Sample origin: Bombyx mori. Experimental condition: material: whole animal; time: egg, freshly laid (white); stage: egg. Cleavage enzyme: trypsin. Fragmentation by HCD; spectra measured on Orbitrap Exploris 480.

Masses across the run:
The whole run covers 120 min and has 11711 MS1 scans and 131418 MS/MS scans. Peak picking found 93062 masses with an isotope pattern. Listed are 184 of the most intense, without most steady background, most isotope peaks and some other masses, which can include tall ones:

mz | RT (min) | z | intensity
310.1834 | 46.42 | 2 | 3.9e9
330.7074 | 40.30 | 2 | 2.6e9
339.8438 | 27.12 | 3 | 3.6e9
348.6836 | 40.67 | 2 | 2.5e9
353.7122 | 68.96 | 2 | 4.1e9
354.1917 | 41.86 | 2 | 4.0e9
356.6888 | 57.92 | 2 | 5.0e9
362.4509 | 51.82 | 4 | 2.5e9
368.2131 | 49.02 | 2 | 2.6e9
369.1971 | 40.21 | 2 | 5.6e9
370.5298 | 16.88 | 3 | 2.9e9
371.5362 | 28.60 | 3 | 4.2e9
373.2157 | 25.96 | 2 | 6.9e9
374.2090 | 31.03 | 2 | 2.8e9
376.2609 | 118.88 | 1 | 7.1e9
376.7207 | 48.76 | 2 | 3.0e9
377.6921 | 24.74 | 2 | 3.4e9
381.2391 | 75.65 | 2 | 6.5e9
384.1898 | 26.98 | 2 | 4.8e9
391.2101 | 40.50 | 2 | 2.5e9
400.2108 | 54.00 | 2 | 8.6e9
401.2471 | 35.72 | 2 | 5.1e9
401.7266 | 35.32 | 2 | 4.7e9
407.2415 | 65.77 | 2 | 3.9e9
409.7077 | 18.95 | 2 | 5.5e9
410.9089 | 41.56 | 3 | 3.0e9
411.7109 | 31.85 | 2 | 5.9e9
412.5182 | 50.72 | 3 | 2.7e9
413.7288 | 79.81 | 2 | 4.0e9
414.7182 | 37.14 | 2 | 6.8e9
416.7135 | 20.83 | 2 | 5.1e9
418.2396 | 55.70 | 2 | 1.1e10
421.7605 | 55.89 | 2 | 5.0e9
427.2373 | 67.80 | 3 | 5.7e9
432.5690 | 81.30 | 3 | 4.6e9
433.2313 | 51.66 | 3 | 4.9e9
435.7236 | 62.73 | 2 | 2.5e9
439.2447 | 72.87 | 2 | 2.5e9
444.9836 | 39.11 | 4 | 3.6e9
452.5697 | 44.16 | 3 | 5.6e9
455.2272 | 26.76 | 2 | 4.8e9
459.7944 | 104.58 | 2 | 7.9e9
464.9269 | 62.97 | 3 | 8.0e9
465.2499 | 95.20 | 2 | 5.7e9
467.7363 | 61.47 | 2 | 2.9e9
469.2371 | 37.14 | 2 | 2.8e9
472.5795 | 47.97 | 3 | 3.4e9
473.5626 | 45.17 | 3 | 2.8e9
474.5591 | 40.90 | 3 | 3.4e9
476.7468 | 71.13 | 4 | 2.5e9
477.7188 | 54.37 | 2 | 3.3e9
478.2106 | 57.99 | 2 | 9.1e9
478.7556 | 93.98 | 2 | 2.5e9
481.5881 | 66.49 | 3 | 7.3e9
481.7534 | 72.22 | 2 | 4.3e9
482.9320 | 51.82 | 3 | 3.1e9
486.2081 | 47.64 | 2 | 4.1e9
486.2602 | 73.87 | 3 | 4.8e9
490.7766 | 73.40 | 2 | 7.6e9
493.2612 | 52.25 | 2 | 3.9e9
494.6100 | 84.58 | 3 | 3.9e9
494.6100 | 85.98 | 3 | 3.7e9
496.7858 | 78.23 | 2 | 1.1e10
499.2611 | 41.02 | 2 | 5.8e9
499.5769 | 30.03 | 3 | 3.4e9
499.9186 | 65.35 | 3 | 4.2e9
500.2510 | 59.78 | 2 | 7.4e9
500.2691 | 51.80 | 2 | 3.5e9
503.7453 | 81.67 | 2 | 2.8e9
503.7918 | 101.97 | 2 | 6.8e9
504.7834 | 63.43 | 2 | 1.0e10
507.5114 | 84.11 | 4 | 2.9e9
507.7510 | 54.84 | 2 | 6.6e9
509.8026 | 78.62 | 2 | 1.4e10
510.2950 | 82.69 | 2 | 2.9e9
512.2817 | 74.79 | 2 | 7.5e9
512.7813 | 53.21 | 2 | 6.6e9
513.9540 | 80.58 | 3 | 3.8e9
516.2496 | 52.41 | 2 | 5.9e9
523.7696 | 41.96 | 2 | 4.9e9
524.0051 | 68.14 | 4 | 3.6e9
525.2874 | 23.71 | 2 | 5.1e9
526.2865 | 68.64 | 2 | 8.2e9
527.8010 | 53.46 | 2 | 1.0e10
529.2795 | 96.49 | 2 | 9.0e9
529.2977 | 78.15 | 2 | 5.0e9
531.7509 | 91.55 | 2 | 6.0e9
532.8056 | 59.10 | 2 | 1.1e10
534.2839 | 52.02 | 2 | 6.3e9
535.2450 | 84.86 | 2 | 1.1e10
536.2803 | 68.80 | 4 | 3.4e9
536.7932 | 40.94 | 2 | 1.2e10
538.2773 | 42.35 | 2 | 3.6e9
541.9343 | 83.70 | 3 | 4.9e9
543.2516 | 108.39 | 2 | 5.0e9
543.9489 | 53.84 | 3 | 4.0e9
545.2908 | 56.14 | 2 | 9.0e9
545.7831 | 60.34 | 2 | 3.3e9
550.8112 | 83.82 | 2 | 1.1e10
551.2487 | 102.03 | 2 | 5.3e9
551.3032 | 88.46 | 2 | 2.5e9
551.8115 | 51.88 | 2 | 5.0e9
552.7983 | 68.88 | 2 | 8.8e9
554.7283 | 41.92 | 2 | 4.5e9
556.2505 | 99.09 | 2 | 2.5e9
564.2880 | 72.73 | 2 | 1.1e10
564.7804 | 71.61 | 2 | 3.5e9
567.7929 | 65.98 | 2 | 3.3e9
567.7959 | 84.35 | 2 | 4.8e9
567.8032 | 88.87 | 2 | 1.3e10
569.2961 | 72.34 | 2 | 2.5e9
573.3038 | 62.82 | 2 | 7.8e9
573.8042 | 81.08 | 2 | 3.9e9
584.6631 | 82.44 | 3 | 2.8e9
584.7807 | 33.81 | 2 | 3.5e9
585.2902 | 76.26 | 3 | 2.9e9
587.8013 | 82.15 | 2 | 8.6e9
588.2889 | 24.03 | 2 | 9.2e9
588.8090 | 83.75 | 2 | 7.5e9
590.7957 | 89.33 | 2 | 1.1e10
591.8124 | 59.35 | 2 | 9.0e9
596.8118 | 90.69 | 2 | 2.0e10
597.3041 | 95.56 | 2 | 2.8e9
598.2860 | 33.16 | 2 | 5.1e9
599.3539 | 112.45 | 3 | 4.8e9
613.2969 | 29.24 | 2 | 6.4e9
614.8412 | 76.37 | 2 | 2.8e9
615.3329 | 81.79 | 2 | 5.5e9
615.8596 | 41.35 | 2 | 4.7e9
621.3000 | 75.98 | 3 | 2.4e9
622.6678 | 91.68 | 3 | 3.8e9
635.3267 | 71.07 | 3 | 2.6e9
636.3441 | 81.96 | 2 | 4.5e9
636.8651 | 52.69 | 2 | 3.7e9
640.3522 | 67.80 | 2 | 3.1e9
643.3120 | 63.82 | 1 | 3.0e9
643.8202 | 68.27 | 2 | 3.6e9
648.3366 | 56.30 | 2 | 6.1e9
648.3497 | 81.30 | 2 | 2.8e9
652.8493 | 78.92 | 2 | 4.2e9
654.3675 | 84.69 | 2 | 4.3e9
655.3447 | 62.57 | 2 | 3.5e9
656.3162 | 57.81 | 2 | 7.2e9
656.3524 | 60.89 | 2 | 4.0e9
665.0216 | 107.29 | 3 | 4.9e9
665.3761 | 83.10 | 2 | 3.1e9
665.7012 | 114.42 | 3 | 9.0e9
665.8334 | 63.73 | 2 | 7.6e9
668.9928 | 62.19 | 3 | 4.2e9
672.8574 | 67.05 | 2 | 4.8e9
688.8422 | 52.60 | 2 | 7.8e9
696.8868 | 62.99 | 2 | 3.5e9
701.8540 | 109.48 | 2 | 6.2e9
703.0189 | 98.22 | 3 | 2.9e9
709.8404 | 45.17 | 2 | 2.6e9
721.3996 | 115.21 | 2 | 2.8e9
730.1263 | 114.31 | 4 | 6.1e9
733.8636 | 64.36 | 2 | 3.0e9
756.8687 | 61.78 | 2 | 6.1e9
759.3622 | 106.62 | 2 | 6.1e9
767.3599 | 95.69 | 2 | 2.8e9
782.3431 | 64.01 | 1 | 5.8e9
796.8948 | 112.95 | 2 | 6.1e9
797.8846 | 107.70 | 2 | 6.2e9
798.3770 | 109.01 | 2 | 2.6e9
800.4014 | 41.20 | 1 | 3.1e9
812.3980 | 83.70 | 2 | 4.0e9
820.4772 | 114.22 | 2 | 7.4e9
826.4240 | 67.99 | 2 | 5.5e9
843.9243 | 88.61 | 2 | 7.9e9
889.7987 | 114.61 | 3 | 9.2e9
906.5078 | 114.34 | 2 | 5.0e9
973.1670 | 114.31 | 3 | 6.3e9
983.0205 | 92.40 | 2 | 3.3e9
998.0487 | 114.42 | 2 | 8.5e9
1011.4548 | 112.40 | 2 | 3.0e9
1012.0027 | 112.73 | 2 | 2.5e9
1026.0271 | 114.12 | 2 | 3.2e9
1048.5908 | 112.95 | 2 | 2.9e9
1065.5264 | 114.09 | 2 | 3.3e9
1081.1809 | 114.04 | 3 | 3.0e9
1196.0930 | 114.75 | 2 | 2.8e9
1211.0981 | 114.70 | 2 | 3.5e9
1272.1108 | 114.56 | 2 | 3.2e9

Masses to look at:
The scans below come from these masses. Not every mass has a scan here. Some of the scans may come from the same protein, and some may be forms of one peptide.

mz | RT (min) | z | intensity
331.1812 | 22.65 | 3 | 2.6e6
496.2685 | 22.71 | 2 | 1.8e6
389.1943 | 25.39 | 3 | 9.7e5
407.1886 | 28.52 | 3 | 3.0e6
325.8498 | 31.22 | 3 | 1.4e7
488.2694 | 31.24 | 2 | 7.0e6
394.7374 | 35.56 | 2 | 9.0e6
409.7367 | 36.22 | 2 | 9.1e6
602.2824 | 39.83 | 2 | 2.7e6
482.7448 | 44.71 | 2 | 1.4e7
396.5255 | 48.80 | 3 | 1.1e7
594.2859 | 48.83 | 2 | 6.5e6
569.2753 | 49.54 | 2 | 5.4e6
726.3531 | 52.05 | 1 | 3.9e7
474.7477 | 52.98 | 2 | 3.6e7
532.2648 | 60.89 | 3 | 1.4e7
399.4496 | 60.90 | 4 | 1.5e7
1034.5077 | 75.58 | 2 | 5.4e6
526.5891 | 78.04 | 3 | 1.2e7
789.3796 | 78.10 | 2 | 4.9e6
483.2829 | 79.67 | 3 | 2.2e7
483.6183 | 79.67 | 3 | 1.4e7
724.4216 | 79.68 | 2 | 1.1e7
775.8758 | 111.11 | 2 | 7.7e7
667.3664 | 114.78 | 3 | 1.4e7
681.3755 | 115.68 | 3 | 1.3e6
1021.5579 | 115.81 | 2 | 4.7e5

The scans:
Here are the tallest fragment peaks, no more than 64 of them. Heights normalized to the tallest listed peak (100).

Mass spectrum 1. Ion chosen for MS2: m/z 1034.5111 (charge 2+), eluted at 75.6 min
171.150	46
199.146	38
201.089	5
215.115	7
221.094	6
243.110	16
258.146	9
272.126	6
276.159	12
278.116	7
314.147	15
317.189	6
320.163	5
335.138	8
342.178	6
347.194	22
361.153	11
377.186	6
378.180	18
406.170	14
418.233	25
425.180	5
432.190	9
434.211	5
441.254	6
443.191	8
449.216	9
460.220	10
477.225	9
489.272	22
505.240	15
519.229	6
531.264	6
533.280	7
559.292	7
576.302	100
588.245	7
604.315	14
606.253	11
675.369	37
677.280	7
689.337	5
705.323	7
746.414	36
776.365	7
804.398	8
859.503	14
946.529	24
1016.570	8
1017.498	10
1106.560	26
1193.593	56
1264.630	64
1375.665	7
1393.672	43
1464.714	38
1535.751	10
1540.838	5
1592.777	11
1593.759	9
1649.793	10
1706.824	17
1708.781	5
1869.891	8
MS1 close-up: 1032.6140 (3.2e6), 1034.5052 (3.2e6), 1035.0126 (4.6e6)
Ions assigned: 276.159 (y(2)) | 347.194 (y(3)) | 418.233 (y(4)) | 489.272 (y(5)) | 576.302 (y(6)) | 675.369 (y(7)) | 746.414 (y(8)) | 859.503 (y(9)) | 946.529 (y(10)) | 1106.560 (y(11)) | 1193.593 (y(12)) | 1264.630 (y(13)) | 1393.672 (y(14)) | 1464.714 (y(15)) | 1535.751 (y(16)) | 1592.777 (y(17)) | 1649.793 (y(18)) | 1706.824 (y(19)) | 1869.891 (y(20)) | 199.146 (b(2)) | 533.280 (b(6)) | 604.315 (b(7)) | 804.398 (b(9)) | 258.146 (y(2)-18) | 1375.665 (y(14)-18) | 171.150 (a(2)) | 201.089 (int. AE) | 221.094 (int. YG) | 243.110 (int. GGGA) | 272.126 (int. AAE) | 278.116 (int. YGG) | 320.163 (int. VYG) | 335.138 (int. YGGG) | 377.186 (int. VYGG)
Leading candidate: VVYGGGAAEASC[Carbamidomethyl]SLAVSAAAEK
Match confidence: 0.99
Protein: T-complex protein 1 subunit epsilon (101743807, A0A8R1WPM8)

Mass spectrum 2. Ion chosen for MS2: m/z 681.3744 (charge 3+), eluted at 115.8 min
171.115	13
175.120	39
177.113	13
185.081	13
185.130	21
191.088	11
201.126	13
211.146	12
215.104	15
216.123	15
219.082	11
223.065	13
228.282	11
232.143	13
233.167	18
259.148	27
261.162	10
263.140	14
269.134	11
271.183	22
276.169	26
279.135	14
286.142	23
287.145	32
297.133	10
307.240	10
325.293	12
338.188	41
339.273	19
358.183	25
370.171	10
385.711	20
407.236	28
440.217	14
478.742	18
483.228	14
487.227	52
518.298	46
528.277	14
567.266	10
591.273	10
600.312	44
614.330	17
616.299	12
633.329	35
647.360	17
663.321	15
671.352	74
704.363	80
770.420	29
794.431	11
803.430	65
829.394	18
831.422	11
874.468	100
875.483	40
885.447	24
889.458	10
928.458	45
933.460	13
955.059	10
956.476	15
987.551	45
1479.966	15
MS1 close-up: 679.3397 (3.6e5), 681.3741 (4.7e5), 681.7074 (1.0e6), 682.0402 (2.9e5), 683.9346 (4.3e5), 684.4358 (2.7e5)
Ions assigned: 175.120 (y(1)) | 276.169 (y(2)) | 518.298 (y(4)) | 633.329 (y(5)) | 704.363 (y(6)) | 803.430 (y(7)) | 874.468 (y(8)) | 987.551 (y(9)) | 287.145 (b(2)) | 358.183 (b(3)) | 487.227 (b(4)) | 600.312 (b(5)) | 671.352 (b(6)) | 770.420 (b(7)) | 885.447 (b(8)) | 956.476 (b(9)) | 616.299 (y(5)-17) | 269.134 (b(2)-18) | 259.148 (a(2)) | 171.115 (int. AV) | 185.130 (int. IA) | 191.088 (int. M[Oxidation]A-28) | 215.104 (int. VD) | 219.082 (int. M[Oxidation]A) | 286.142 (int. AVD)
Leading candidate: [Delta:H(2)C(2)]-LM[Oxidation]AEIAVDAVLAVADLETR
Match confidence: 0.85
Other contenders: none of these 0.15
Protein: T-complex protein 1 subunit epsilon (101743807, A0A8R1WPM8)

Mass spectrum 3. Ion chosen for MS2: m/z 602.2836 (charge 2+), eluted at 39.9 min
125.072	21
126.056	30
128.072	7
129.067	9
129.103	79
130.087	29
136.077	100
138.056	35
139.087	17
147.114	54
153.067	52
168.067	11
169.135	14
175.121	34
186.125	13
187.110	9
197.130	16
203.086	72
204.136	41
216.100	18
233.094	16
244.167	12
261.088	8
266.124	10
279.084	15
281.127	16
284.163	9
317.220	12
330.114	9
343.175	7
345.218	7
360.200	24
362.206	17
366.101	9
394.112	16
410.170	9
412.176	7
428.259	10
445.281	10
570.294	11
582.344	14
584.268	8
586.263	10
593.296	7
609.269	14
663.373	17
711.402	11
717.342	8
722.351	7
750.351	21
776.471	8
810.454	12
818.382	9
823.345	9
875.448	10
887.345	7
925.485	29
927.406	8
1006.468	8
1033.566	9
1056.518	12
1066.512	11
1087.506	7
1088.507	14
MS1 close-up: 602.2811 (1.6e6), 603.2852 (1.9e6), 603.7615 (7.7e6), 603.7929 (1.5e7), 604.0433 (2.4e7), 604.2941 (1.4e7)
Ions assigned: 147.114 (y(1)) | 204.136 (y(2)) | 317.220 (y(3)) | 445.281 (y(4)) | 582.344 (y(5)) | 810.454 (y(7)) | 925.485 (y(8)) | 1056.518 (y(9)) | 279.084 (b(2)) | 394.112 (b(3)) | 887.345 (b(7)) | 129.103 (y(1)-18) | 130.087 (y(1)-17) | 186.125 (y(2)-18) | 187.110 (y(2)-17) | 428.259 (y(4)-17) | 330.114 (b(3)-64) | 823.345 (b(7)-64)
Leading candidate: M[Oxidation]MDVEHQIGK
Match confidence: 0.95
Other contenders: MM[Oxidation]DVEHQIGK 0.05
The peaks do not settle the modification site.
Protein: T-complex protein 1 subunit epsilon (101743807, A0A8R1WPM8)

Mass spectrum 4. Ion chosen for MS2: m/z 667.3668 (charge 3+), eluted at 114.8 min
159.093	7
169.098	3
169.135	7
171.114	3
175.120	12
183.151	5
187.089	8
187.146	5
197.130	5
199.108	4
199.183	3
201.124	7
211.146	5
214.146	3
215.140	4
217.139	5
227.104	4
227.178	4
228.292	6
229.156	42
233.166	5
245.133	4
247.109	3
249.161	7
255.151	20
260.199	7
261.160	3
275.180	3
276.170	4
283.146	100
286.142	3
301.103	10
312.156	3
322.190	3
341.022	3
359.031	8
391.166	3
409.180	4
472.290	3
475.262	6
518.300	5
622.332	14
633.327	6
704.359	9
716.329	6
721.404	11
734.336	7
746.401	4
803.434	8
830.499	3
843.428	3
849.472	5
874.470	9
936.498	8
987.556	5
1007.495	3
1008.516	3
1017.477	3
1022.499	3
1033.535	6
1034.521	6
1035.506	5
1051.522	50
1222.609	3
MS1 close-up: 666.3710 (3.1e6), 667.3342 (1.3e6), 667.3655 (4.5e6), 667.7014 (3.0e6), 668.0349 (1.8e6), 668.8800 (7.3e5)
Compared with scan 2, the neutral mass is about 42.02 Da lighter. Recurring here: that scan's y(1), y(2), y(4), y(5), y(6), y(7), y(8) and y(9). Shifted by that mass: that scan's b(8) to 843.428.
Ions assigned: 175.120 (y(1)) | 276.170 (y(2)) | 518.300 (y(4)) | 633.327 (y(5)) | 704.359 (y(6)) | 803.434 (y(7)) | 874.470 (y(8)) | 987.556 (y(9)) | 245.133 (b(2)) | 843.428 (b(8)) | 217.139 (a(2))
Leading candidate: LMAEIAVDAVLAVADLETR
Match confidence: 0.90
Protein: T-complex protein 1 subunit epsilon (101743807, A0A8R1WPM8)

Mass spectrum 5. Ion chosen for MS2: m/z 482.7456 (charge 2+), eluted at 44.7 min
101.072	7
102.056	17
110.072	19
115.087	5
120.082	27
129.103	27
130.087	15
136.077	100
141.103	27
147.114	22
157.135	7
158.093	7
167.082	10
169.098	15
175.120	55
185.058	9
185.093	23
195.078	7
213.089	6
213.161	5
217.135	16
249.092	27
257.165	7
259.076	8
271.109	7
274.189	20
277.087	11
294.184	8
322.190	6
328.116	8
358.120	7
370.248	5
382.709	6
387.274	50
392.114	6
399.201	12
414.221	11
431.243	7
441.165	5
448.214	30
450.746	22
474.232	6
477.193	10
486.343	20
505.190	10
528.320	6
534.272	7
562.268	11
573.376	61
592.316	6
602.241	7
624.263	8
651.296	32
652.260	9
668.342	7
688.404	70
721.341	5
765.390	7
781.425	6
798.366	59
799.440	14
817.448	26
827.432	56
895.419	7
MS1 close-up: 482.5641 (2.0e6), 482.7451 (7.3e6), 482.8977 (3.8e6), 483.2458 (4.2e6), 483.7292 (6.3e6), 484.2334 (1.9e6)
Ions assigned: 175.120 (y(1)) | 274.189 (y(2)) | 387.274 (y(3)) | 486.343 (y(4)) | 573.376 (y(5)) | 688.404 (y(6)) | 817.448 (y(7)) | 277.087 (b(2)) | 392.114 (b(3)) | 158.093 (y(1)-17) | 257.165 (y(2)-17) | 370.248 (y(3)-17) | 799.440 (y(7)-18) | 213.089 (b(2)-64) | 259.076 (b(2)-18) | 328.116 (b(3)-64) | 249.092 (a(2)) | 450.746 (precursor-64^2+) | 474.232 (precursor-17^2+) | 102.056 (imm E)
Leading candidate: M[Oxidation]EDSVLVR
Match confidence: 0.99
Protein: T-complex protein 1 subunit epsilon (101743807, A0A8R1WPM8)

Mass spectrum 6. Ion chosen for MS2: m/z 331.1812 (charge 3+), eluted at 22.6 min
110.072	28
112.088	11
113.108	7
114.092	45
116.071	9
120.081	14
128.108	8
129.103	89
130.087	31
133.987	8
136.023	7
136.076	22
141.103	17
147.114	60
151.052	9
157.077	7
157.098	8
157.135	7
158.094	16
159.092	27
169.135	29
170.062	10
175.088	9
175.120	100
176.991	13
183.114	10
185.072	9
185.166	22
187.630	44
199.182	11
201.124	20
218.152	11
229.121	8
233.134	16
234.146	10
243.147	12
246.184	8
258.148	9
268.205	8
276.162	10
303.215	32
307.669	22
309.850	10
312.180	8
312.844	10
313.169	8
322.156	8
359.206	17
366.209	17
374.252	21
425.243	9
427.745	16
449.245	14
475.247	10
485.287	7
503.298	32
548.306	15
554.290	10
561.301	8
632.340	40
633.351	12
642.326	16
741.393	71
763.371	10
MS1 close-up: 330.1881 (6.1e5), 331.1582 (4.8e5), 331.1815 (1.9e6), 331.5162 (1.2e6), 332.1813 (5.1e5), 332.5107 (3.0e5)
Ions assigned: 175.120 (y(1)) | 303.215 (y(2)) | 374.252 (y(3)) | 187.630 (y(3)^2+) | 503.298 (y(4)) | 632.340 (y(5)) | 366.209 (y(6)^2+) | 158.094 (y(1)-17) | 485.287 (y(4)-18) | 243.147 (y(4)-18^2+) | 307.669 (y(5)-18^2+) | 425.243 (b(4)-64) | 233.134 (a(2)) | 309.850 (precursor-64^3+) | 112.088 (imm R-17)
Leading candidate: M[Oxidation]IVEEAKR
Match confidence: 0.99
Protein: T-complex protein 1 subunit epsilon (101743807, A0A8R1WPM8)

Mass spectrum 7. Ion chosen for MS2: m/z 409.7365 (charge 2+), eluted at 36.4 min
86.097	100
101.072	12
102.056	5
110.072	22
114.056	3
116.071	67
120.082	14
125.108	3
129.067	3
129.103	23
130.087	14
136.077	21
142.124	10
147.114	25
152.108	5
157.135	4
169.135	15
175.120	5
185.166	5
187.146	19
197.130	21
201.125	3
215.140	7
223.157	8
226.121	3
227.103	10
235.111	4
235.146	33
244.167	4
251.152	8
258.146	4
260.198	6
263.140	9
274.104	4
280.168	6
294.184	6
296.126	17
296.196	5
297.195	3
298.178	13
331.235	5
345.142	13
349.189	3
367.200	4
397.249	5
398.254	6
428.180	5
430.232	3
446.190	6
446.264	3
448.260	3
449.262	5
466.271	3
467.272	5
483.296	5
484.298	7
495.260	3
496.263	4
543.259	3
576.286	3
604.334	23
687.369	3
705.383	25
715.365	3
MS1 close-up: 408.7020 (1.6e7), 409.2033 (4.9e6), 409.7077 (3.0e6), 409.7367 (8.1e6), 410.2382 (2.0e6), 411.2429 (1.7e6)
Ions assigned: 147.114 (y(1)) | 260.198 (y(2)) | 331.235 (y(3)) | 446.264 (y(4)) | 604.334 (y(6)) | 705.383 (y(7)) | 215.140 (b(2)) | 129.103 (y(1)-18) | 130.087 (y(1)-17) | 687.369 (y(7)-18) | 197.130 (b(2)-18) | 187.146 (a(2)) | 244.167 (a(3)) | 274.104 (int. GTD) | 345.142 (int. GTDA) | 86.097 (imm L/I)
Leading candidate: LTGTDAIK
Match confidence: 0.99
Protein: T-complex protein 1 subunit epsilon (101743807, A0A8R1WPM8)

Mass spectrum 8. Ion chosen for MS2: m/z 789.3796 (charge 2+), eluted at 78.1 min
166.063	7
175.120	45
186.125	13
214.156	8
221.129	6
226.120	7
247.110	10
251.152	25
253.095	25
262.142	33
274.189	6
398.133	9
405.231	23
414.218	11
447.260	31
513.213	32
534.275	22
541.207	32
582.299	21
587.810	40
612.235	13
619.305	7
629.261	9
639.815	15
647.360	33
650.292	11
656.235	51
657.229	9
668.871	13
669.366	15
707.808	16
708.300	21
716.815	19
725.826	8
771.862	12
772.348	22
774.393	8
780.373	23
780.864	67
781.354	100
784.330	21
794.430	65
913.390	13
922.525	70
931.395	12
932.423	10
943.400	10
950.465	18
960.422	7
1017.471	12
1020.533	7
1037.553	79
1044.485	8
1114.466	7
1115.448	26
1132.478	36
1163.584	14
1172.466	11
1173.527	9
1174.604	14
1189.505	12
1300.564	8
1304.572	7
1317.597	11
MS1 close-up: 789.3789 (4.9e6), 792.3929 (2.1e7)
Ions assigned: 175.120 (y(1)) | 274.189 (y(2)) | 405.231 (y(3)) | 534.275 (y(4)) | 647.360 (y(5)) | 794.430 (y(6)) | 922.525 (y(7)) | 1037.553 (y(8)) | 1174.604 (y(9)) | 587.810 (y(9)^2+) | 541.207 (b(4)) | 656.235 (b(5)) | 784.330 (b(6)) | 931.395 (b(7)) | 1044.485 (b(8)) | 1173.527 (b(9)) | 1304.572 (b(10)) | 1020.533 (y(8)-17) | 913.390 (b(7)-18) | 247.110 (a(2)) | 513.213 (a(4)) | 780.373 (precursor-18^2+) | 780.864 (precursor-17^2+) | 253.095 (int. HD)
Leading candidate: [Gln->pyro-Glu]-QYEHDKFIEMVR
Match confidence: 0.99
Protein: T-complex protein 1 subunit epsilon (101743807, A0A8R1WPM8)

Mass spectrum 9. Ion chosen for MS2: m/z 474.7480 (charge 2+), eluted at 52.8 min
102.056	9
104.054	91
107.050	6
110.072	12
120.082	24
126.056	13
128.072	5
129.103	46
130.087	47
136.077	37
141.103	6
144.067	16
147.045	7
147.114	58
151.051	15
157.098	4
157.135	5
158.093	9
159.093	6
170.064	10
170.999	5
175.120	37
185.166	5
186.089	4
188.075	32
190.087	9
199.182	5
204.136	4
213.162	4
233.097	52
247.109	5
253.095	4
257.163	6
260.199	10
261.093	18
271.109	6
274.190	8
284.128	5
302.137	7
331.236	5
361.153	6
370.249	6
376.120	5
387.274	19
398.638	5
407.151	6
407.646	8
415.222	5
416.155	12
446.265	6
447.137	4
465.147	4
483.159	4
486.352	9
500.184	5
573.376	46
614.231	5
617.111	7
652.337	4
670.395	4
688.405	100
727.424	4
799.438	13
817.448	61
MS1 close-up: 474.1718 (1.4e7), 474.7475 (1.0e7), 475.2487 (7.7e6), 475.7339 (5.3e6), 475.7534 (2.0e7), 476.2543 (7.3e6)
Compared with scan 5, this peptide measures about 16.00 Da lighter. The peaks in common include that scan's y(1), y(2), y(3), y(5), y(6) and y(7). Moved by the same mass: that scan's b(2) to 261.093, b(3) to 376.120.
Ions assigned: 175.120 (y(1)) | 274.190 (y(2)) | 387.274 (y(3)) | 573.376 (y(5)) | 688.405 (y(6)) | 817.448 (y(7)) | 261.093 (b(2)) | 376.120 (b(3)) | 158.093 (y(1)-17) | 257.163 (y(2)-17) | 370.249 (y(3)-17) | 670.395 (y(6)-18) | 799.438 (y(7)-18) | 233.097 (a(2)) | 185.166 (int. VL-28) | 213.162 (int. VL) | 284.128 (int. DSV-18) | 302.137 (int. DSV) | 415.222 (int. DSVL) | 102.056 (imm E) | 104.054 (imm M)
Leading candidate: MEDSVLVR
Match confidence: 0.99
Protein: T-complex protein 1 subunit epsilon (101743807, A0A8R1WPM8)

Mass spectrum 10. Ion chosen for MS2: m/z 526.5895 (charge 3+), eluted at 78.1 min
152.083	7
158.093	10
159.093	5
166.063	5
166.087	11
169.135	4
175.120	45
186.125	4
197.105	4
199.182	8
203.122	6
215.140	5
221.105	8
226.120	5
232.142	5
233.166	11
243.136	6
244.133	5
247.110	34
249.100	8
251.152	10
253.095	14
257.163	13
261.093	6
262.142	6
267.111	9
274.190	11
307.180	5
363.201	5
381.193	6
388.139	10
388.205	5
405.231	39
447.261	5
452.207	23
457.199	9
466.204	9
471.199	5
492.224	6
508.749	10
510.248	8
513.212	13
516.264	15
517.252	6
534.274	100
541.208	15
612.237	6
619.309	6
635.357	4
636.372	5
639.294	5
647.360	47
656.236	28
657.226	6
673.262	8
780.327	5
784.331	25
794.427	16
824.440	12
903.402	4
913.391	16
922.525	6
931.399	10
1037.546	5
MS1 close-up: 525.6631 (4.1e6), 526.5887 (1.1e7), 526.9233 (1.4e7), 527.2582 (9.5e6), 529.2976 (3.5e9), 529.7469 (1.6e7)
Same neutral mass as scan 8, in a different charge state and at about the same time. Shared peaks include that scan's y(1), y(2), y(3), y(4), y(5), y(6), y(7) and y(8).
Ions assigned: 175.120 (y(1)) | 274.190 (y(2)) | 405.231 (y(3)) | 203.122 (y(3)^2+) | 534.274 (y(4)) | 647.360 (y(5)) | 794.427 (y(6)) | 922.525 (y(7)) | 1037.546 (y(8)) | 541.208 (b(4)) | 656.236 (b(5)) | 784.331 (b(6)) | 931.399 (b(7)) | 466.204 (b(7)^2+) | 158.093 (y(1)-17) | 257.163 (y(2)-17) | 388.205 (y(3)-17) | 516.264 (y(4)-18) | 517.252 (y(4)-17) | 913.391 (b(7)-18) | 457.199 (b(7)-18^2+) | 247.110 (a(2)) | 513.212 (a(4)) | 903.402 (a(7)) | 215.140 (int. IE-28) | 243.136 (int. IE) | 244.133 (int. DK) | 249.100 (int. EH-18) | 253.095 (int. HD) | 261.093 (int. EM) | 267.111 (int. EH) | 381.193 (int. HDK)
Leading candidate: [Gln->pyro-Glu]-QYEHDKFIEMVR
Match confidence: 0.99
Protein: T-complex protein 1 subunit epsilon (101743807, A0A8R1WPM8)

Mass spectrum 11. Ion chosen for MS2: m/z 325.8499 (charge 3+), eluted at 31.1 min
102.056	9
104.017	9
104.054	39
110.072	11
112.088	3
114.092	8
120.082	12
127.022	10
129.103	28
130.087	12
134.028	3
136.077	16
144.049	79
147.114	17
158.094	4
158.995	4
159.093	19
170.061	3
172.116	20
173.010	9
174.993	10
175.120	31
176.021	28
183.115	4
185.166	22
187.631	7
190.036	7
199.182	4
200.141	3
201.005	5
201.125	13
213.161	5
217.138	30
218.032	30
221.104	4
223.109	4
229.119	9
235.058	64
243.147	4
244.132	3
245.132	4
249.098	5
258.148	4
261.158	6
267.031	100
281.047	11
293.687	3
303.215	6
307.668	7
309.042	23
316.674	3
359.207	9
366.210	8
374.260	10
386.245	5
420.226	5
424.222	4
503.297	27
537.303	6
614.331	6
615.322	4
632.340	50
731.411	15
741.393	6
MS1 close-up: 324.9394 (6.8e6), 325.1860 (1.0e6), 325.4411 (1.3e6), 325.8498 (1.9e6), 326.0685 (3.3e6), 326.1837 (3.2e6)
Against scan 6, the neutral mass is about 15.99 Da lighter. The peaks in common include scan 6's y(1), y(2), y(3)^2+, y(4), y(5) and y(6)^2+.
Ions assigned: 175.120 (y(1)) | 303.215 (y(2)) | 187.631 (y(3)^2+) | 503.297 (y(4)) | 632.340 (y(5)) | 316.674 (y(5)^2+) | 731.411 (y(6)) | 366.210 (y(6)^2+) | 245.132 (b(2)) | 158.094 (y(1)-17) | 243.147 (y(4)-18^2+) | 614.331 (y(5)-18) | 307.668 (y(5)-18^2+) | 217.138 (a(2)) | 102.056 (imm E) | 104.054 (imm M) | 112.088 (imm R-17)
Leading candidate: MIVEEAKR
Match confidence: 0.99
Protein: T-complex protein 1 subunit epsilon (101743807, A0A8R1WPM8)

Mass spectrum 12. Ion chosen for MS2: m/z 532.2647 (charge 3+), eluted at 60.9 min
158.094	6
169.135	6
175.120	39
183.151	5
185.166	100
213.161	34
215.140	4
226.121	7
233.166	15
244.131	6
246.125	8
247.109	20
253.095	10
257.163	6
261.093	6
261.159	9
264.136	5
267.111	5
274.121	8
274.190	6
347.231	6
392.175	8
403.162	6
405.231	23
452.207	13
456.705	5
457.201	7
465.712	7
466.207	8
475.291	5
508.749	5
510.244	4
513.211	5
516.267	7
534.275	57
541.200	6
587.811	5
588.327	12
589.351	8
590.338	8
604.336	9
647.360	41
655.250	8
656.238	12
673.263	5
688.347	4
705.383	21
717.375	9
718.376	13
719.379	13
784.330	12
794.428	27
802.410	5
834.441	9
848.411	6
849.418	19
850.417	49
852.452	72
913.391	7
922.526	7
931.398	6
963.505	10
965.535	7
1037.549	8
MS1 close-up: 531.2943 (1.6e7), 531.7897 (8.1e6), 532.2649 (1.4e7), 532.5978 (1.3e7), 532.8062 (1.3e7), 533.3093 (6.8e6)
Compared with scan 10, this peptide measures about 17.03 Da heavier. The peaks in common include that scan's y(1), y(2), y(3), y(4), y(5), y(6), y(7) and y(8). Shifted by that mass: that scan's b(5) to 673.263.
Ions assigned: 175.120 (y(1)) | 274.190 (y(2)) | 405.231 (y(3)) | 534.275 (y(4)) | 647.360 (y(5)) | 794.428 (y(6)) | 922.526 (y(7)) | 1037.549 (y(8)) | 587.811 (y(9)^2+) | 673.263 (b(5)) | 158.094 (y(1)-17) | 257.163 (y(2)-17) | 516.267 (y(4)-18) | 274.121 (b(2)-18) | 403.162 (b(3)-18) | 655.250 (b(5)-18) | 656.238 (b(5)-17) | 784.330 (b(6)-17) | 392.175 (b(6)-18^2+) | 931.398 (b(7)-17) | 465.712 (b(7)-18^2+) | 466.207 (b(7)-17^2+) | 264.136 (a(2))
Leading candidate: QYEHDKFIEMVR
Match confidence: 0.99
Protein: T-complex protein 1 subunit epsilon (101743807, A0A8R1WPM8)
Probably mixed in: VIFTEQTVK (2+), giving 213.161 (b(2)) | 347.231 (y(3)) | 475.291 (y(4)) | 604.336 (y(5)) | 705.383 (y(6)) | 852.452 (y(7)) | 965.535 (y(8))

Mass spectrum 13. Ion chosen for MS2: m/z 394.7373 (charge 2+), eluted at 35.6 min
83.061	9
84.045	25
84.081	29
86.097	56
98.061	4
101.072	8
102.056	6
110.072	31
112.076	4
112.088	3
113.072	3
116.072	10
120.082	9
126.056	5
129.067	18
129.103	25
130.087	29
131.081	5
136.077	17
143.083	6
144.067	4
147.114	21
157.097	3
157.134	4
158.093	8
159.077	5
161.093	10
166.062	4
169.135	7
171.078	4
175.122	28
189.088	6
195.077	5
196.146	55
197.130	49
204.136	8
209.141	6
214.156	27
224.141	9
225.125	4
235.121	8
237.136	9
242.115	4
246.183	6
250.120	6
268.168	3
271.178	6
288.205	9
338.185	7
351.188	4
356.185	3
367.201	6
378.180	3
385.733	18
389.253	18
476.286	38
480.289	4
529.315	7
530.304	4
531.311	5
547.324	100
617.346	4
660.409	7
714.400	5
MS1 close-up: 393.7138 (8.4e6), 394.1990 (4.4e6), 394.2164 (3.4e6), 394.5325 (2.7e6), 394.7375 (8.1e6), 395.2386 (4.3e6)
Ions assigned: 175.122 (y(1)) | 288.205 (y(2)) | 389.253 (y(3)) | 476.286 (y(4)) | 547.324 (y(5)) | 660.409 (y(6)) | 158.093 (y(1)-17) | 271.178 (y(2)-17) | 529.315 (y(5)-18) | 224.141 (b(2)-18) | 225.125 (b(2)-17) | 101.072 (a(1)) | 214.156 (a(2)) | 385.733 (precursor-18^2+) | 131.081 (int. AS-28) | 159.077 (int. AS) | 161.093 (int. ST-28) | 171.078 (int. ST-18) | 189.088 (int. ST) | 84.045 (imm Q-17) | 86.097 (imm L/I) | 112.088 (imm R-17)
Leading candidate: QIASTLR
Match confidence: 0.99
Protein: T-complex protein 1 subunit epsilon (101743807, A0A8R1WPM8)

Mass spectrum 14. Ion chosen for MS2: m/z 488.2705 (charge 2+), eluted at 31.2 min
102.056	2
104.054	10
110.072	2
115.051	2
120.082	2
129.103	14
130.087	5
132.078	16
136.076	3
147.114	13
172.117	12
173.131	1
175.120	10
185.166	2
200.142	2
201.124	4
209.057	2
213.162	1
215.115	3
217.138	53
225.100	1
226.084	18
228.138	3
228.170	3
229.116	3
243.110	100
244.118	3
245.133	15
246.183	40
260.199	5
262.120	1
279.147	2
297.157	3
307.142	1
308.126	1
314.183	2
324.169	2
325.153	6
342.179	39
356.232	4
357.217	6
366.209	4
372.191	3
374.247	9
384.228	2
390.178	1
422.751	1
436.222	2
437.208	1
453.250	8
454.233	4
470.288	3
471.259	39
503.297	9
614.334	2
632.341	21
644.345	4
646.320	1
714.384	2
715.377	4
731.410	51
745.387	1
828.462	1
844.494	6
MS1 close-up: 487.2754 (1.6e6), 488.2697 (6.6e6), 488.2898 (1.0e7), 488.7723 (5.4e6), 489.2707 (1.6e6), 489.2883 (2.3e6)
Same neutral mass as scan 11, at another charge and at about the same time. Shared peaks include that scan's b(2), y(1), y(4), y(5), y(6) and y(6)^2+.
Ions assigned: 175.120 (y(1)) | 503.297 (y(4)) | 632.341 (y(5)) | 731.410 (y(6)) | 366.209 (y(6)^2+) | 844.494 (y(7)) | 422.751 (y(7)^2+) | 245.133 (b(2)) | 614.334 (y(5)-18) | 714.384 (y(6)-17) | 217.138 (a(2)) | 102.056 (imm E) | 104.054 (imm M)
Leading candidate: MIVEEAKR
Match confidence: 0.99
Protein: T-complex protein 1 subunit epsilon (101743807, A0A8R1WPM8)

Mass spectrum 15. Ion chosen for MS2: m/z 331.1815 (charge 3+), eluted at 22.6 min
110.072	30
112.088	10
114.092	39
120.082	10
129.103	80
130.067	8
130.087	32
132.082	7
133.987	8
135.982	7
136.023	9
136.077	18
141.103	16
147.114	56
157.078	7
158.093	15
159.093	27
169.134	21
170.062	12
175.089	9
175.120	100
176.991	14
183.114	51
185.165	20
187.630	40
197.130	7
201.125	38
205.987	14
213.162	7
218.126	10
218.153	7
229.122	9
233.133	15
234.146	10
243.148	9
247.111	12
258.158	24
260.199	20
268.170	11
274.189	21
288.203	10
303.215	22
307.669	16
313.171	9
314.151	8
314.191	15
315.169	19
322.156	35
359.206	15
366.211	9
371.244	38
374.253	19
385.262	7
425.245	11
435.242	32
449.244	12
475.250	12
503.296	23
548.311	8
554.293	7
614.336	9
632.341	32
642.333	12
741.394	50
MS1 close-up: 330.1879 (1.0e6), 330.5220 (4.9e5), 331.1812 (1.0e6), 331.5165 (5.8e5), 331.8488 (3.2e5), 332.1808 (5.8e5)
The same precursor as scan 6 and at about the same time. The peaks in common include scan 6's y(1), y(2), y(3), y(3)^2+, y(4), y(5) and y(6)^2+.
Ions assigned: 175.120 (y(1)) | 303.215 (y(2)) | 374.253 (y(3)) | 187.630 (y(3)^2+) | 503.296 (y(4)) | 632.341 (y(5)) | 366.211 (y(6)^2+) | 158.093 (y(1)-17) | 243.148 (y(4)-18^2+) | 307.669 (y(5)-18^2+) | 197.130 (b(2)-64) | 425.245 (b(4)-64) | 233.133 (a(2)) | 112.088 (imm R-17)
Leading candidate: M[Oxidation]IVEEAKR
Match confidence: 0.99
Protein: T-complex protein 1 subunit epsilon (101743807, A0A8R1WPM8)

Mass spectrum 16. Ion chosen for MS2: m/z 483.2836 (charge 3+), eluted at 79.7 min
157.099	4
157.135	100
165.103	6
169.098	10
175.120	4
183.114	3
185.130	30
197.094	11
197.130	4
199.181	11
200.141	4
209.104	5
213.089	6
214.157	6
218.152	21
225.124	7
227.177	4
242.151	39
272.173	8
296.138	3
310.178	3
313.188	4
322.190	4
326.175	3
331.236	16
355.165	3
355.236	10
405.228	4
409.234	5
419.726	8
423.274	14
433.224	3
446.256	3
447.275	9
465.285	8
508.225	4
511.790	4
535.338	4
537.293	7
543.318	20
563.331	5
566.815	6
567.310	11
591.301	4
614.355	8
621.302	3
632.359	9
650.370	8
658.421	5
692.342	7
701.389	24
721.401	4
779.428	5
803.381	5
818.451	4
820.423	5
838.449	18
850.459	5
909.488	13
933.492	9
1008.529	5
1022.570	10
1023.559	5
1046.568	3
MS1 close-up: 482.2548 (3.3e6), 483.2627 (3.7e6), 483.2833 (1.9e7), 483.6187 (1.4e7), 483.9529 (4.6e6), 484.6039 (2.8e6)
Ions assigned: 218.152 (y(2)) | 331.236 (y(3)) | 543.318 (y(5)) | 614.355 (y(6)) | 701.389 (y(7)) | 838.449 (y(8)) | 419.726 (y(8)^2+) | 909.488 (y(9)) | 1022.570 (y(10)) | 511.790 (y(10)^2+) | 632.359 (y(12)^2+) | 185.130 (b(2)) | 200.141 (y(2)-18) | 566.815 (y(11)-18^2+) | 567.310 (y(11)-17^2+) | 409.234 (b(8)-17^2+) | 157.135 (a(2)) | 169.098 (int. AP) | 199.181 (int. LL-28) | 209.104 (int. AH) | 213.089 (int. PD) | 214.157 (int. LQ-28) | 227.177 (int. LL) | 242.151 (int. LQ) | 296.138 (int. AHS) | 313.188 (int. QLA) | 322.190 (int. LAH) | 326.175 (int. PDL) | 355.236 (int. LLQ)
Leading candidate: ALLQLAHSAPDLAK
Match confidence: 0.99
Protein: Eukaryotic translation initiation factor 3 subunit F (eIF3-S5, A3QVV1)

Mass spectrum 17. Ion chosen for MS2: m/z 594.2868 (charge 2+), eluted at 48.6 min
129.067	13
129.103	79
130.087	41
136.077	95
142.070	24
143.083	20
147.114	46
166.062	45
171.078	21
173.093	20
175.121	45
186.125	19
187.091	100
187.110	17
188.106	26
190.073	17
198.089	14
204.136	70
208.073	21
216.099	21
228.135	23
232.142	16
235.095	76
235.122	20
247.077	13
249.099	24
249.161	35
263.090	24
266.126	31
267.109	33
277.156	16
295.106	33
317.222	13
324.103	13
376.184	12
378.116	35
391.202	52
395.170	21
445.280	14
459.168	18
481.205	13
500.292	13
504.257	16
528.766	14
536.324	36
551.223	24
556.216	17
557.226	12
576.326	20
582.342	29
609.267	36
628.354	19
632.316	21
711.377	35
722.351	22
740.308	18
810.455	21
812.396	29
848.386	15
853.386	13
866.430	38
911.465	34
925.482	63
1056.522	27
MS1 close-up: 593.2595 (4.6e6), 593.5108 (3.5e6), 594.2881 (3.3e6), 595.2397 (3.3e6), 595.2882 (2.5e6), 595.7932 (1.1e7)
Compared with scan 3, the neutral mass is about 15.99 Da lighter. The peaks in common include scan 3's y(1), y(2), y(3), y(4), y(5), y(7), y(8) and y(9). Moved by the same mass: that scan's b(2) to 263.090, b(3) to 378.116.
Ions assigned: 147.114 (y(1)) | 204.136 (y(2)) | 317.222 (y(3)) | 445.280 (y(4)) | 582.342 (y(5)) | 711.377 (y(6)) | 810.455 (y(7)) | 925.482 (y(8)) | 1056.522 (y(9)) | 528.766 (y(9)^2+) | 263.090 (b(2)) | 378.116 (b(3)) | 129.103 (y(1)-18) | 130.087 (y(1)-17) | 186.125 (y(2)-18) | 187.110 (y(2)-17) | 235.095 (a(2)) | 395.170 (int. EHQ) | 481.205 (int. DVEH)
Leading candidate: MMDVEHQIGK
Match confidence: 0.99
Protein: T-complex protein 1 subunit epsilon (101743807, A0A8R1WPM8)

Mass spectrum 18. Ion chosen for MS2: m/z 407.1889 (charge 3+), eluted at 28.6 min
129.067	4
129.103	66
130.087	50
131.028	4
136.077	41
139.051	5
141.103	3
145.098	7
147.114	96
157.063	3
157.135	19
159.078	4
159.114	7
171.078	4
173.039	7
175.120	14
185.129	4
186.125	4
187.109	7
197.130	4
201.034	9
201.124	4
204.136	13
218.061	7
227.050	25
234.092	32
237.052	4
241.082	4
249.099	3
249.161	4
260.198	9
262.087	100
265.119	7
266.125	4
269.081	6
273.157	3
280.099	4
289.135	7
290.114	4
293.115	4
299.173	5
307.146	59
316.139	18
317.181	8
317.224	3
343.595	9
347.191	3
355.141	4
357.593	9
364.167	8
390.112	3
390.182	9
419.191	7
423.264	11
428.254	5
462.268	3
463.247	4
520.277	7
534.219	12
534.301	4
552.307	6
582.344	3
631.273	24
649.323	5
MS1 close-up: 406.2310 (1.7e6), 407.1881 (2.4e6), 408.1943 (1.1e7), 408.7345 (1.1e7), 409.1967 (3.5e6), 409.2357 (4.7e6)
Against scan 3, the neutral mass is about 15.99 Da heavier. The peaks in common include scan 3's y(1), y(2), y(3) and y(5).
Ions assigned: 147.114 (y(1)) | 204.136 (y(2)) | 317.224 (y(3)) | 159.114 (y(3)^2+) | 582.344 (y(5)) | 463.247 (y(8)^2+) | 129.103 (y(1)-18) | 130.087 (y(1)-17) | 186.125 (y(2)-18) | 187.109 (y(2)-17) | 428.254 (y(4)-17) | 347.191 (y(6)-18^2+) | 299.173 (int. QIG)
Leading candidate: M[Oxidation]M[Oxidation]DVEHQIGK
Match confidence: 0.98
Protein: T-complex protein 1 subunit epsilon (101743807, A0A8R1WPM8)

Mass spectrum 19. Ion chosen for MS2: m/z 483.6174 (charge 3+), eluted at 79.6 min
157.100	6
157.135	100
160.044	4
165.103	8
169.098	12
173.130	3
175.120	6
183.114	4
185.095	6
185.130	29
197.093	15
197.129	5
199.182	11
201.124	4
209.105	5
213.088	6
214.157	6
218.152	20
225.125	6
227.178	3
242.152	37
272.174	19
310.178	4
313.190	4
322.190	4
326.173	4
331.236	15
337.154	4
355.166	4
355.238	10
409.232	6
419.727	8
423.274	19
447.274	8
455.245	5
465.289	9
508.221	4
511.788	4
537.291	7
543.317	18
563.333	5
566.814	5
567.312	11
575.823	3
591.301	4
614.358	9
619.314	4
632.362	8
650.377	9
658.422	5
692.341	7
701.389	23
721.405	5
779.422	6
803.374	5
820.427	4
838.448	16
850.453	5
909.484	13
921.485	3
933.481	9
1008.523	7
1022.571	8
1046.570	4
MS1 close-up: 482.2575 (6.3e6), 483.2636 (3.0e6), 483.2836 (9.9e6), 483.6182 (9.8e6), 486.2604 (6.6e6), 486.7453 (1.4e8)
Ions assigned: 218.152 (y(2)) | 331.236 (y(3)) | 543.317 (y(5)) | 614.358 (y(6)) | 701.389 (y(7)) | 838.448 (y(8)) | 419.727 (y(8)^2+) | 909.484 (y(9)) | 455.245 (y(9)^2+) | 1022.571 (y(10)) | 511.788 (y(10)^2+) | 575.823 (y(11)^2+) | 632.362 (y(12)^2+) | 185.130 (b(2)) | 201.124 (y(2)-17) | 566.814 (y(11)-18^2+) | 409.232 (b(8)-17^2+) | 157.135 (a(2)) | 169.098 (int. AP) | 185.095 (int. PD-28) | 199.182 (int. LL-28) | 209.105 (int. AH) | 213.088 (int. PD) | 214.157 (int. LQ-28) | 227.178 (int. LL) | 242.152 (int. LQ) | 313.190 (int. QLA) | 322.190 (int. LAH) | 326.173 (int. PDL) | 355.238 (int. LLQ) | 567.312 (y(11)-18^2+ M+1)
Leading candidate: ALLQLAHSAPDLAK picked at isotope +1
Match confidence: 0.99
Protein: Eukaryotic translation initiation factor 3 subunit F (eIF3-S5, A3QVV1)

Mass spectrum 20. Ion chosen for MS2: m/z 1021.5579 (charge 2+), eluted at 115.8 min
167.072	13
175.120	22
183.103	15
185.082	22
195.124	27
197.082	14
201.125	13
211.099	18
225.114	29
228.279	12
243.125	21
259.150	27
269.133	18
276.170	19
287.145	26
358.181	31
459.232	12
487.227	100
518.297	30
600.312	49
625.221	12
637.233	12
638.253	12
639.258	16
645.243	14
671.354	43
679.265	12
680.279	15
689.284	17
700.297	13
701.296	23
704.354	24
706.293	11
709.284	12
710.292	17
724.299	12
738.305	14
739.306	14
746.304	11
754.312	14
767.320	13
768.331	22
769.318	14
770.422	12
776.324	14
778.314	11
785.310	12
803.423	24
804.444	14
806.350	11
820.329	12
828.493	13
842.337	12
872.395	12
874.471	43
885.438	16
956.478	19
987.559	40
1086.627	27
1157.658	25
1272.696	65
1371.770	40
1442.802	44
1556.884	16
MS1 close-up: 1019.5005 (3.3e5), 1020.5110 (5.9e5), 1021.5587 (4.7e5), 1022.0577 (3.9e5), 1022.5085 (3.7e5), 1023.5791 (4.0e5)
The same neutral mass as scan 2, in a different charge state and at about the same time. Shared peaks include that scan's b(9), y(1), y(2), y(4), y(6), y(7), y(8) and y(9).
Ions assigned: 175.120 (y(1)) | 276.170 (y(2)) | 518.297 (y(4)) | 704.354 (y(6)) | 803.423 (y(7)) | 874.471 (y(8)) | 987.559 (y(9)) | 1086.627 (y(10)) | 1157.658 (y(11)) | 1272.696 (y(12)) | 1371.770 (y(13)) | 1442.802 (y(14)) | 287.145 (b(2)) | 358.181 (b(3)) | 487.227 (b(4)) | 600.312 (b(5)) | 671.354 (b(6)) | 770.422 (b(7)) | 885.438 (b(8)) | 956.478 (b(9)) | 269.133 (b(2)-18) | 259.150 (a(2)) | 459.232 (a(4))
Leading candidate: [Delta:H(2)C(2)]-LM[Oxidation]AEIAVDAVLAVADLETR
Match confidence: 0.90
Protein: T-complex protein 1 subunit epsilon (101743807, A0A8R1WPM8)

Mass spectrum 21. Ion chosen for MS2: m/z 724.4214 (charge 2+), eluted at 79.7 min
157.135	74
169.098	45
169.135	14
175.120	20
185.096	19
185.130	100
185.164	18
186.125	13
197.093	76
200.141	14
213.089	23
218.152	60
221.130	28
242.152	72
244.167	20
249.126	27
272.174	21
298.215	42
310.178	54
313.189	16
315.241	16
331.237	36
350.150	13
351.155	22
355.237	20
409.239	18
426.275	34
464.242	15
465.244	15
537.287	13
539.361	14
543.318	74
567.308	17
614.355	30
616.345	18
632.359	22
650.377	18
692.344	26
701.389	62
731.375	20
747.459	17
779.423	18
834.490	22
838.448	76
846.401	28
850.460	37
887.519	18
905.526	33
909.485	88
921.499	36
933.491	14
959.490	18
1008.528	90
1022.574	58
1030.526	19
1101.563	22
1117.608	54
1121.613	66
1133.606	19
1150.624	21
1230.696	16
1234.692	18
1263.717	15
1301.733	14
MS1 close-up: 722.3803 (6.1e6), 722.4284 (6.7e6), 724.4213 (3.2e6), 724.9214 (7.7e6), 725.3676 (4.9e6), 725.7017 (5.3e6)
Same neutral mass as scan 16, at another charge and at about the same time. The peaks in common include that scan's y(3), y(5), y(6), y(7), y(8), y(9), y(10) and y(12)^2+.
Ions assigned: 218.152 (y(2)) | 331.237 (y(3)) | 543.318 (y(5)) | 614.355 (y(6)) | 701.389 (y(7)) | 838.448 (y(8)) | 909.485 (y(9)) | 1022.574 (y(10)) | 1150.624 (y(11)) | 1263.717 (y(12)) | 632.359 (y(12)^2+) | 185.130 (b(2)) | 298.215 (b(3)) | 426.275 (b(4)) | 539.361 (b(5)) | 747.459 (b(7)) | 834.490 (b(8)) | 905.526 (b(9)) | 1117.608 (b(11)) | 1230.696 (b(12)) | 1301.733 (b(13)) | 200.141 (y(2)-18) | 1133.606 (y(11)-17) | 567.308 (y(11)-17^2+) | 409.239 (b(8)-17^2+) | 887.519 (b(9)-18) | 157.135 (a(2)) | 169.098 (int. AP) | 213.089 (int. PD) | 242.152 (int. LQ) | 313.189 (int. QLA) | 355.237 (int. LLQ)
Leading candidate: ALLQLAHSAPDLAK
Match confidence: 0.99
Protein: Eukaryotic translation initiation factor 3 subunit F (eIF3-S5, A3QVV1)

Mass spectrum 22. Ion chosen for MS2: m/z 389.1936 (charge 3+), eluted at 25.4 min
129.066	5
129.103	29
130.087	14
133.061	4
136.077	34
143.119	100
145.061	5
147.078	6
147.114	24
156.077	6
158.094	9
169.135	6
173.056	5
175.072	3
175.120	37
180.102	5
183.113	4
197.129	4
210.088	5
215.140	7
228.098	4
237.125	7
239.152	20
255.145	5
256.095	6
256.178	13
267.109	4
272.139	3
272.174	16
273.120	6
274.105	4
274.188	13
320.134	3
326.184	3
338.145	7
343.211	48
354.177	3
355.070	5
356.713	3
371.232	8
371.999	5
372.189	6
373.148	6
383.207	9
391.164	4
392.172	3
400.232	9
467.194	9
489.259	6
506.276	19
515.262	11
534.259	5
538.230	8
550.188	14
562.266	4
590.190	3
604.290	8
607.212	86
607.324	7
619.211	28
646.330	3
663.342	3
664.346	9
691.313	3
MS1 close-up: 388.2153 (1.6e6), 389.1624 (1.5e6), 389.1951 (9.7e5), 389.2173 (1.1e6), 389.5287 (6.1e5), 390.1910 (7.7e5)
Ions assigned: 175.120 (y(1)) | 272.174 (y(2)) | 400.232 (y(3)) | 515.262 (y(4)) | 338.145 (b(3)) | 467.194 (b(4)) | 538.230 (b(5)) | 158.094 (y(1)-17) | 255.145 (y(2)-17) | 383.207 (y(3)-17) | 320.134 (b(3)-18)
Leading candidate: AEHEALDQPR
Match confidence: 0.99
Protein: Fasciclin-3 (A0A8R2R7V3)

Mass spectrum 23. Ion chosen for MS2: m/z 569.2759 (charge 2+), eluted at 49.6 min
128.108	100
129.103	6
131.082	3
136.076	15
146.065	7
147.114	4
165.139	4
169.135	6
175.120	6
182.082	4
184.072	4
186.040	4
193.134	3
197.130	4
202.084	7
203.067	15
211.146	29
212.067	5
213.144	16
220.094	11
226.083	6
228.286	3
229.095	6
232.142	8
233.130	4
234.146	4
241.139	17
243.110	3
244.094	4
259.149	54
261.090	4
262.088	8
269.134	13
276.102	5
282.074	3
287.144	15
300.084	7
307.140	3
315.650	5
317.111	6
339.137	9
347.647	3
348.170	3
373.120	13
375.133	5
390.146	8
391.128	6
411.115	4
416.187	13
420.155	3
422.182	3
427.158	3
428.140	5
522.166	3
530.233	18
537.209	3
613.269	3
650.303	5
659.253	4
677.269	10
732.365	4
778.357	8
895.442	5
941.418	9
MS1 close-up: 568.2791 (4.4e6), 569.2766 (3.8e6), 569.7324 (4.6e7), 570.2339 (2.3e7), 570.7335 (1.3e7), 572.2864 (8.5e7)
Ions assigned: 175.120 (y(1)) | 422.182 (y(3)) | 537.209 (y(4)) | 650.303 (y(5)) | 778.357 (y(6)) | 941.418 (y(7)) | 197.130 (b(2)) | 169.135 (a(2)) | 136.076 (imm Y)
Leading candidate: VPYQIDSC[Carbamidomethyl]R
Match confidence: 0.90
Protein: Fasciclin-3 (A0A8R2R7V3)

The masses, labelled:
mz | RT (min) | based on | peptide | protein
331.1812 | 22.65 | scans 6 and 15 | M[Oxidation]IVEEAKR | T-complex protein 1 subunit epsilon (A0A8R1WPM8)
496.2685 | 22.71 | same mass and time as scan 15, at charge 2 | M[Oxidation]IVEEAKR | T-complex protein 1 subunit epsilon (A0A8R1WPM8)
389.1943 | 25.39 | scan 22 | AEHEALDQPR | Fasciclin-3 (A0A8R2R7V3)
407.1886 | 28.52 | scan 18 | M[Oxidation]M[Oxidation]DVEHQIGK | T-complex protein 1 subunit epsilon (A0A8R1WPM8)
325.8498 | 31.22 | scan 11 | MIVEEAKR | T-complex protein 1 subunit epsilon (A0A8R1WPM8)
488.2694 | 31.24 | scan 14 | MIVEEAKR | T-complex protein 1 subunit epsilon (A0A8R1WPM8)
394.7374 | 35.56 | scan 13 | QIASTLR | T-complex protein 1 subunit epsilon (A0A8R1WPM8)
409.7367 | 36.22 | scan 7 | LTGTDAIK | T-complex protein 1 subunit epsilon (A0A8R1WPM8)
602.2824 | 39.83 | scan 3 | M[Oxidation]MDVEHQIGK (site uncertain) | T-complex protein 1 subunit epsilon (A0A8R1WPM8)
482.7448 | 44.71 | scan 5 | M[Oxidation]EDSVLVR | T-complex protein 1 subunit epsilon (A0A8R1WPM8)
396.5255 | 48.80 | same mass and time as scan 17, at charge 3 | MMDVEHQIGK | T-complex protein 1 subunit epsilon (A0A8R1WPM8)
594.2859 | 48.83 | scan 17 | MMDVEHQIGK | T-complex protein 1 subunit epsilon (A0A8R1WPM8)
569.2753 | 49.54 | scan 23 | VPYQIDSC[Carbamidomethyl]R | Fasciclin-3 (A0A8R2R7V3)
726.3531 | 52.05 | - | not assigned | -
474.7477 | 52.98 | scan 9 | MEDSVLVR | T-complex protein 1 subunit epsilon (A0A8R1WPM8)
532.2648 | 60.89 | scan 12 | QYEHDKFIEMVR | T-complex protein 1 subunit epsilon (A0A8R1WPM8)
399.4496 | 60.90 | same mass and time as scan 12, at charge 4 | QYEHDKFIEMVR | T-complex protein 1 subunit epsilon (A0A8R1WPM8)
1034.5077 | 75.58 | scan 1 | VVYGGGAAEASC[Carbamidomethyl]SLAVSAAAEK | T-complex protein 1 subunit epsilon (A0A8R1WPM8)
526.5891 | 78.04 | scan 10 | [Gln->pyro-Glu]-QYEHDKFIEMVR | T-complex protein 1 subunit epsilon (A0A8R1WPM8)
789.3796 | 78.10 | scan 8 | [Gln->pyro-Glu]-QYEHDKFIEMVR | T-complex protein 1 subunit epsilon (A0A8R1WPM8)
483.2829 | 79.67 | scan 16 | ALLQLAHSAPDLAK | eIF3-S5
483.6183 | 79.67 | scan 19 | ALLQLAHSAPDLAK picked at isotope +1 | eIF3-S5
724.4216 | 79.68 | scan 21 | ALLQLAHSAPDLAK | eIF3-S5
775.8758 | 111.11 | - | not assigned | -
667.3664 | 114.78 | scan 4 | LMAEIAVDAVLAVADLETR | T-complex protein 1 subunit epsilon (A0A8R1WPM8)
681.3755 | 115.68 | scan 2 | [Delta:H(2)C(2)]-LM[Oxidation]AEIAVDAVLAVADLETR | T-complex protein 1 subunit epsilon (A0A8R1WPM8)
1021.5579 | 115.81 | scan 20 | [Delta:H(2)C(2)]-LM[Oxidation]AEIAVDAVLAVADLETR | T-complex protein 1 subunit epsilon (A0A8R1WPM8)

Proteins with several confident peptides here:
- Scans 1, 2, 3, 4, 5, 6, 7, 8, 9, 10, 11, 12, 13, 14, 15, 17, 18 and 20: 8 peptides of T-complex protein 1 subunit epsilon (101743807, A0A8R1WPM8). These scans cover residues 29-36, 44-50, 81-90, 185-203, 220-227, 280-291, 394-401 and 419-440 of its 542 residues.
- Scans 22 and 23: 2 peptides of Fasciclin-3 (A0A8R2R7V3). These scans cover residues 71-79 and 234-243 of its 534 residues.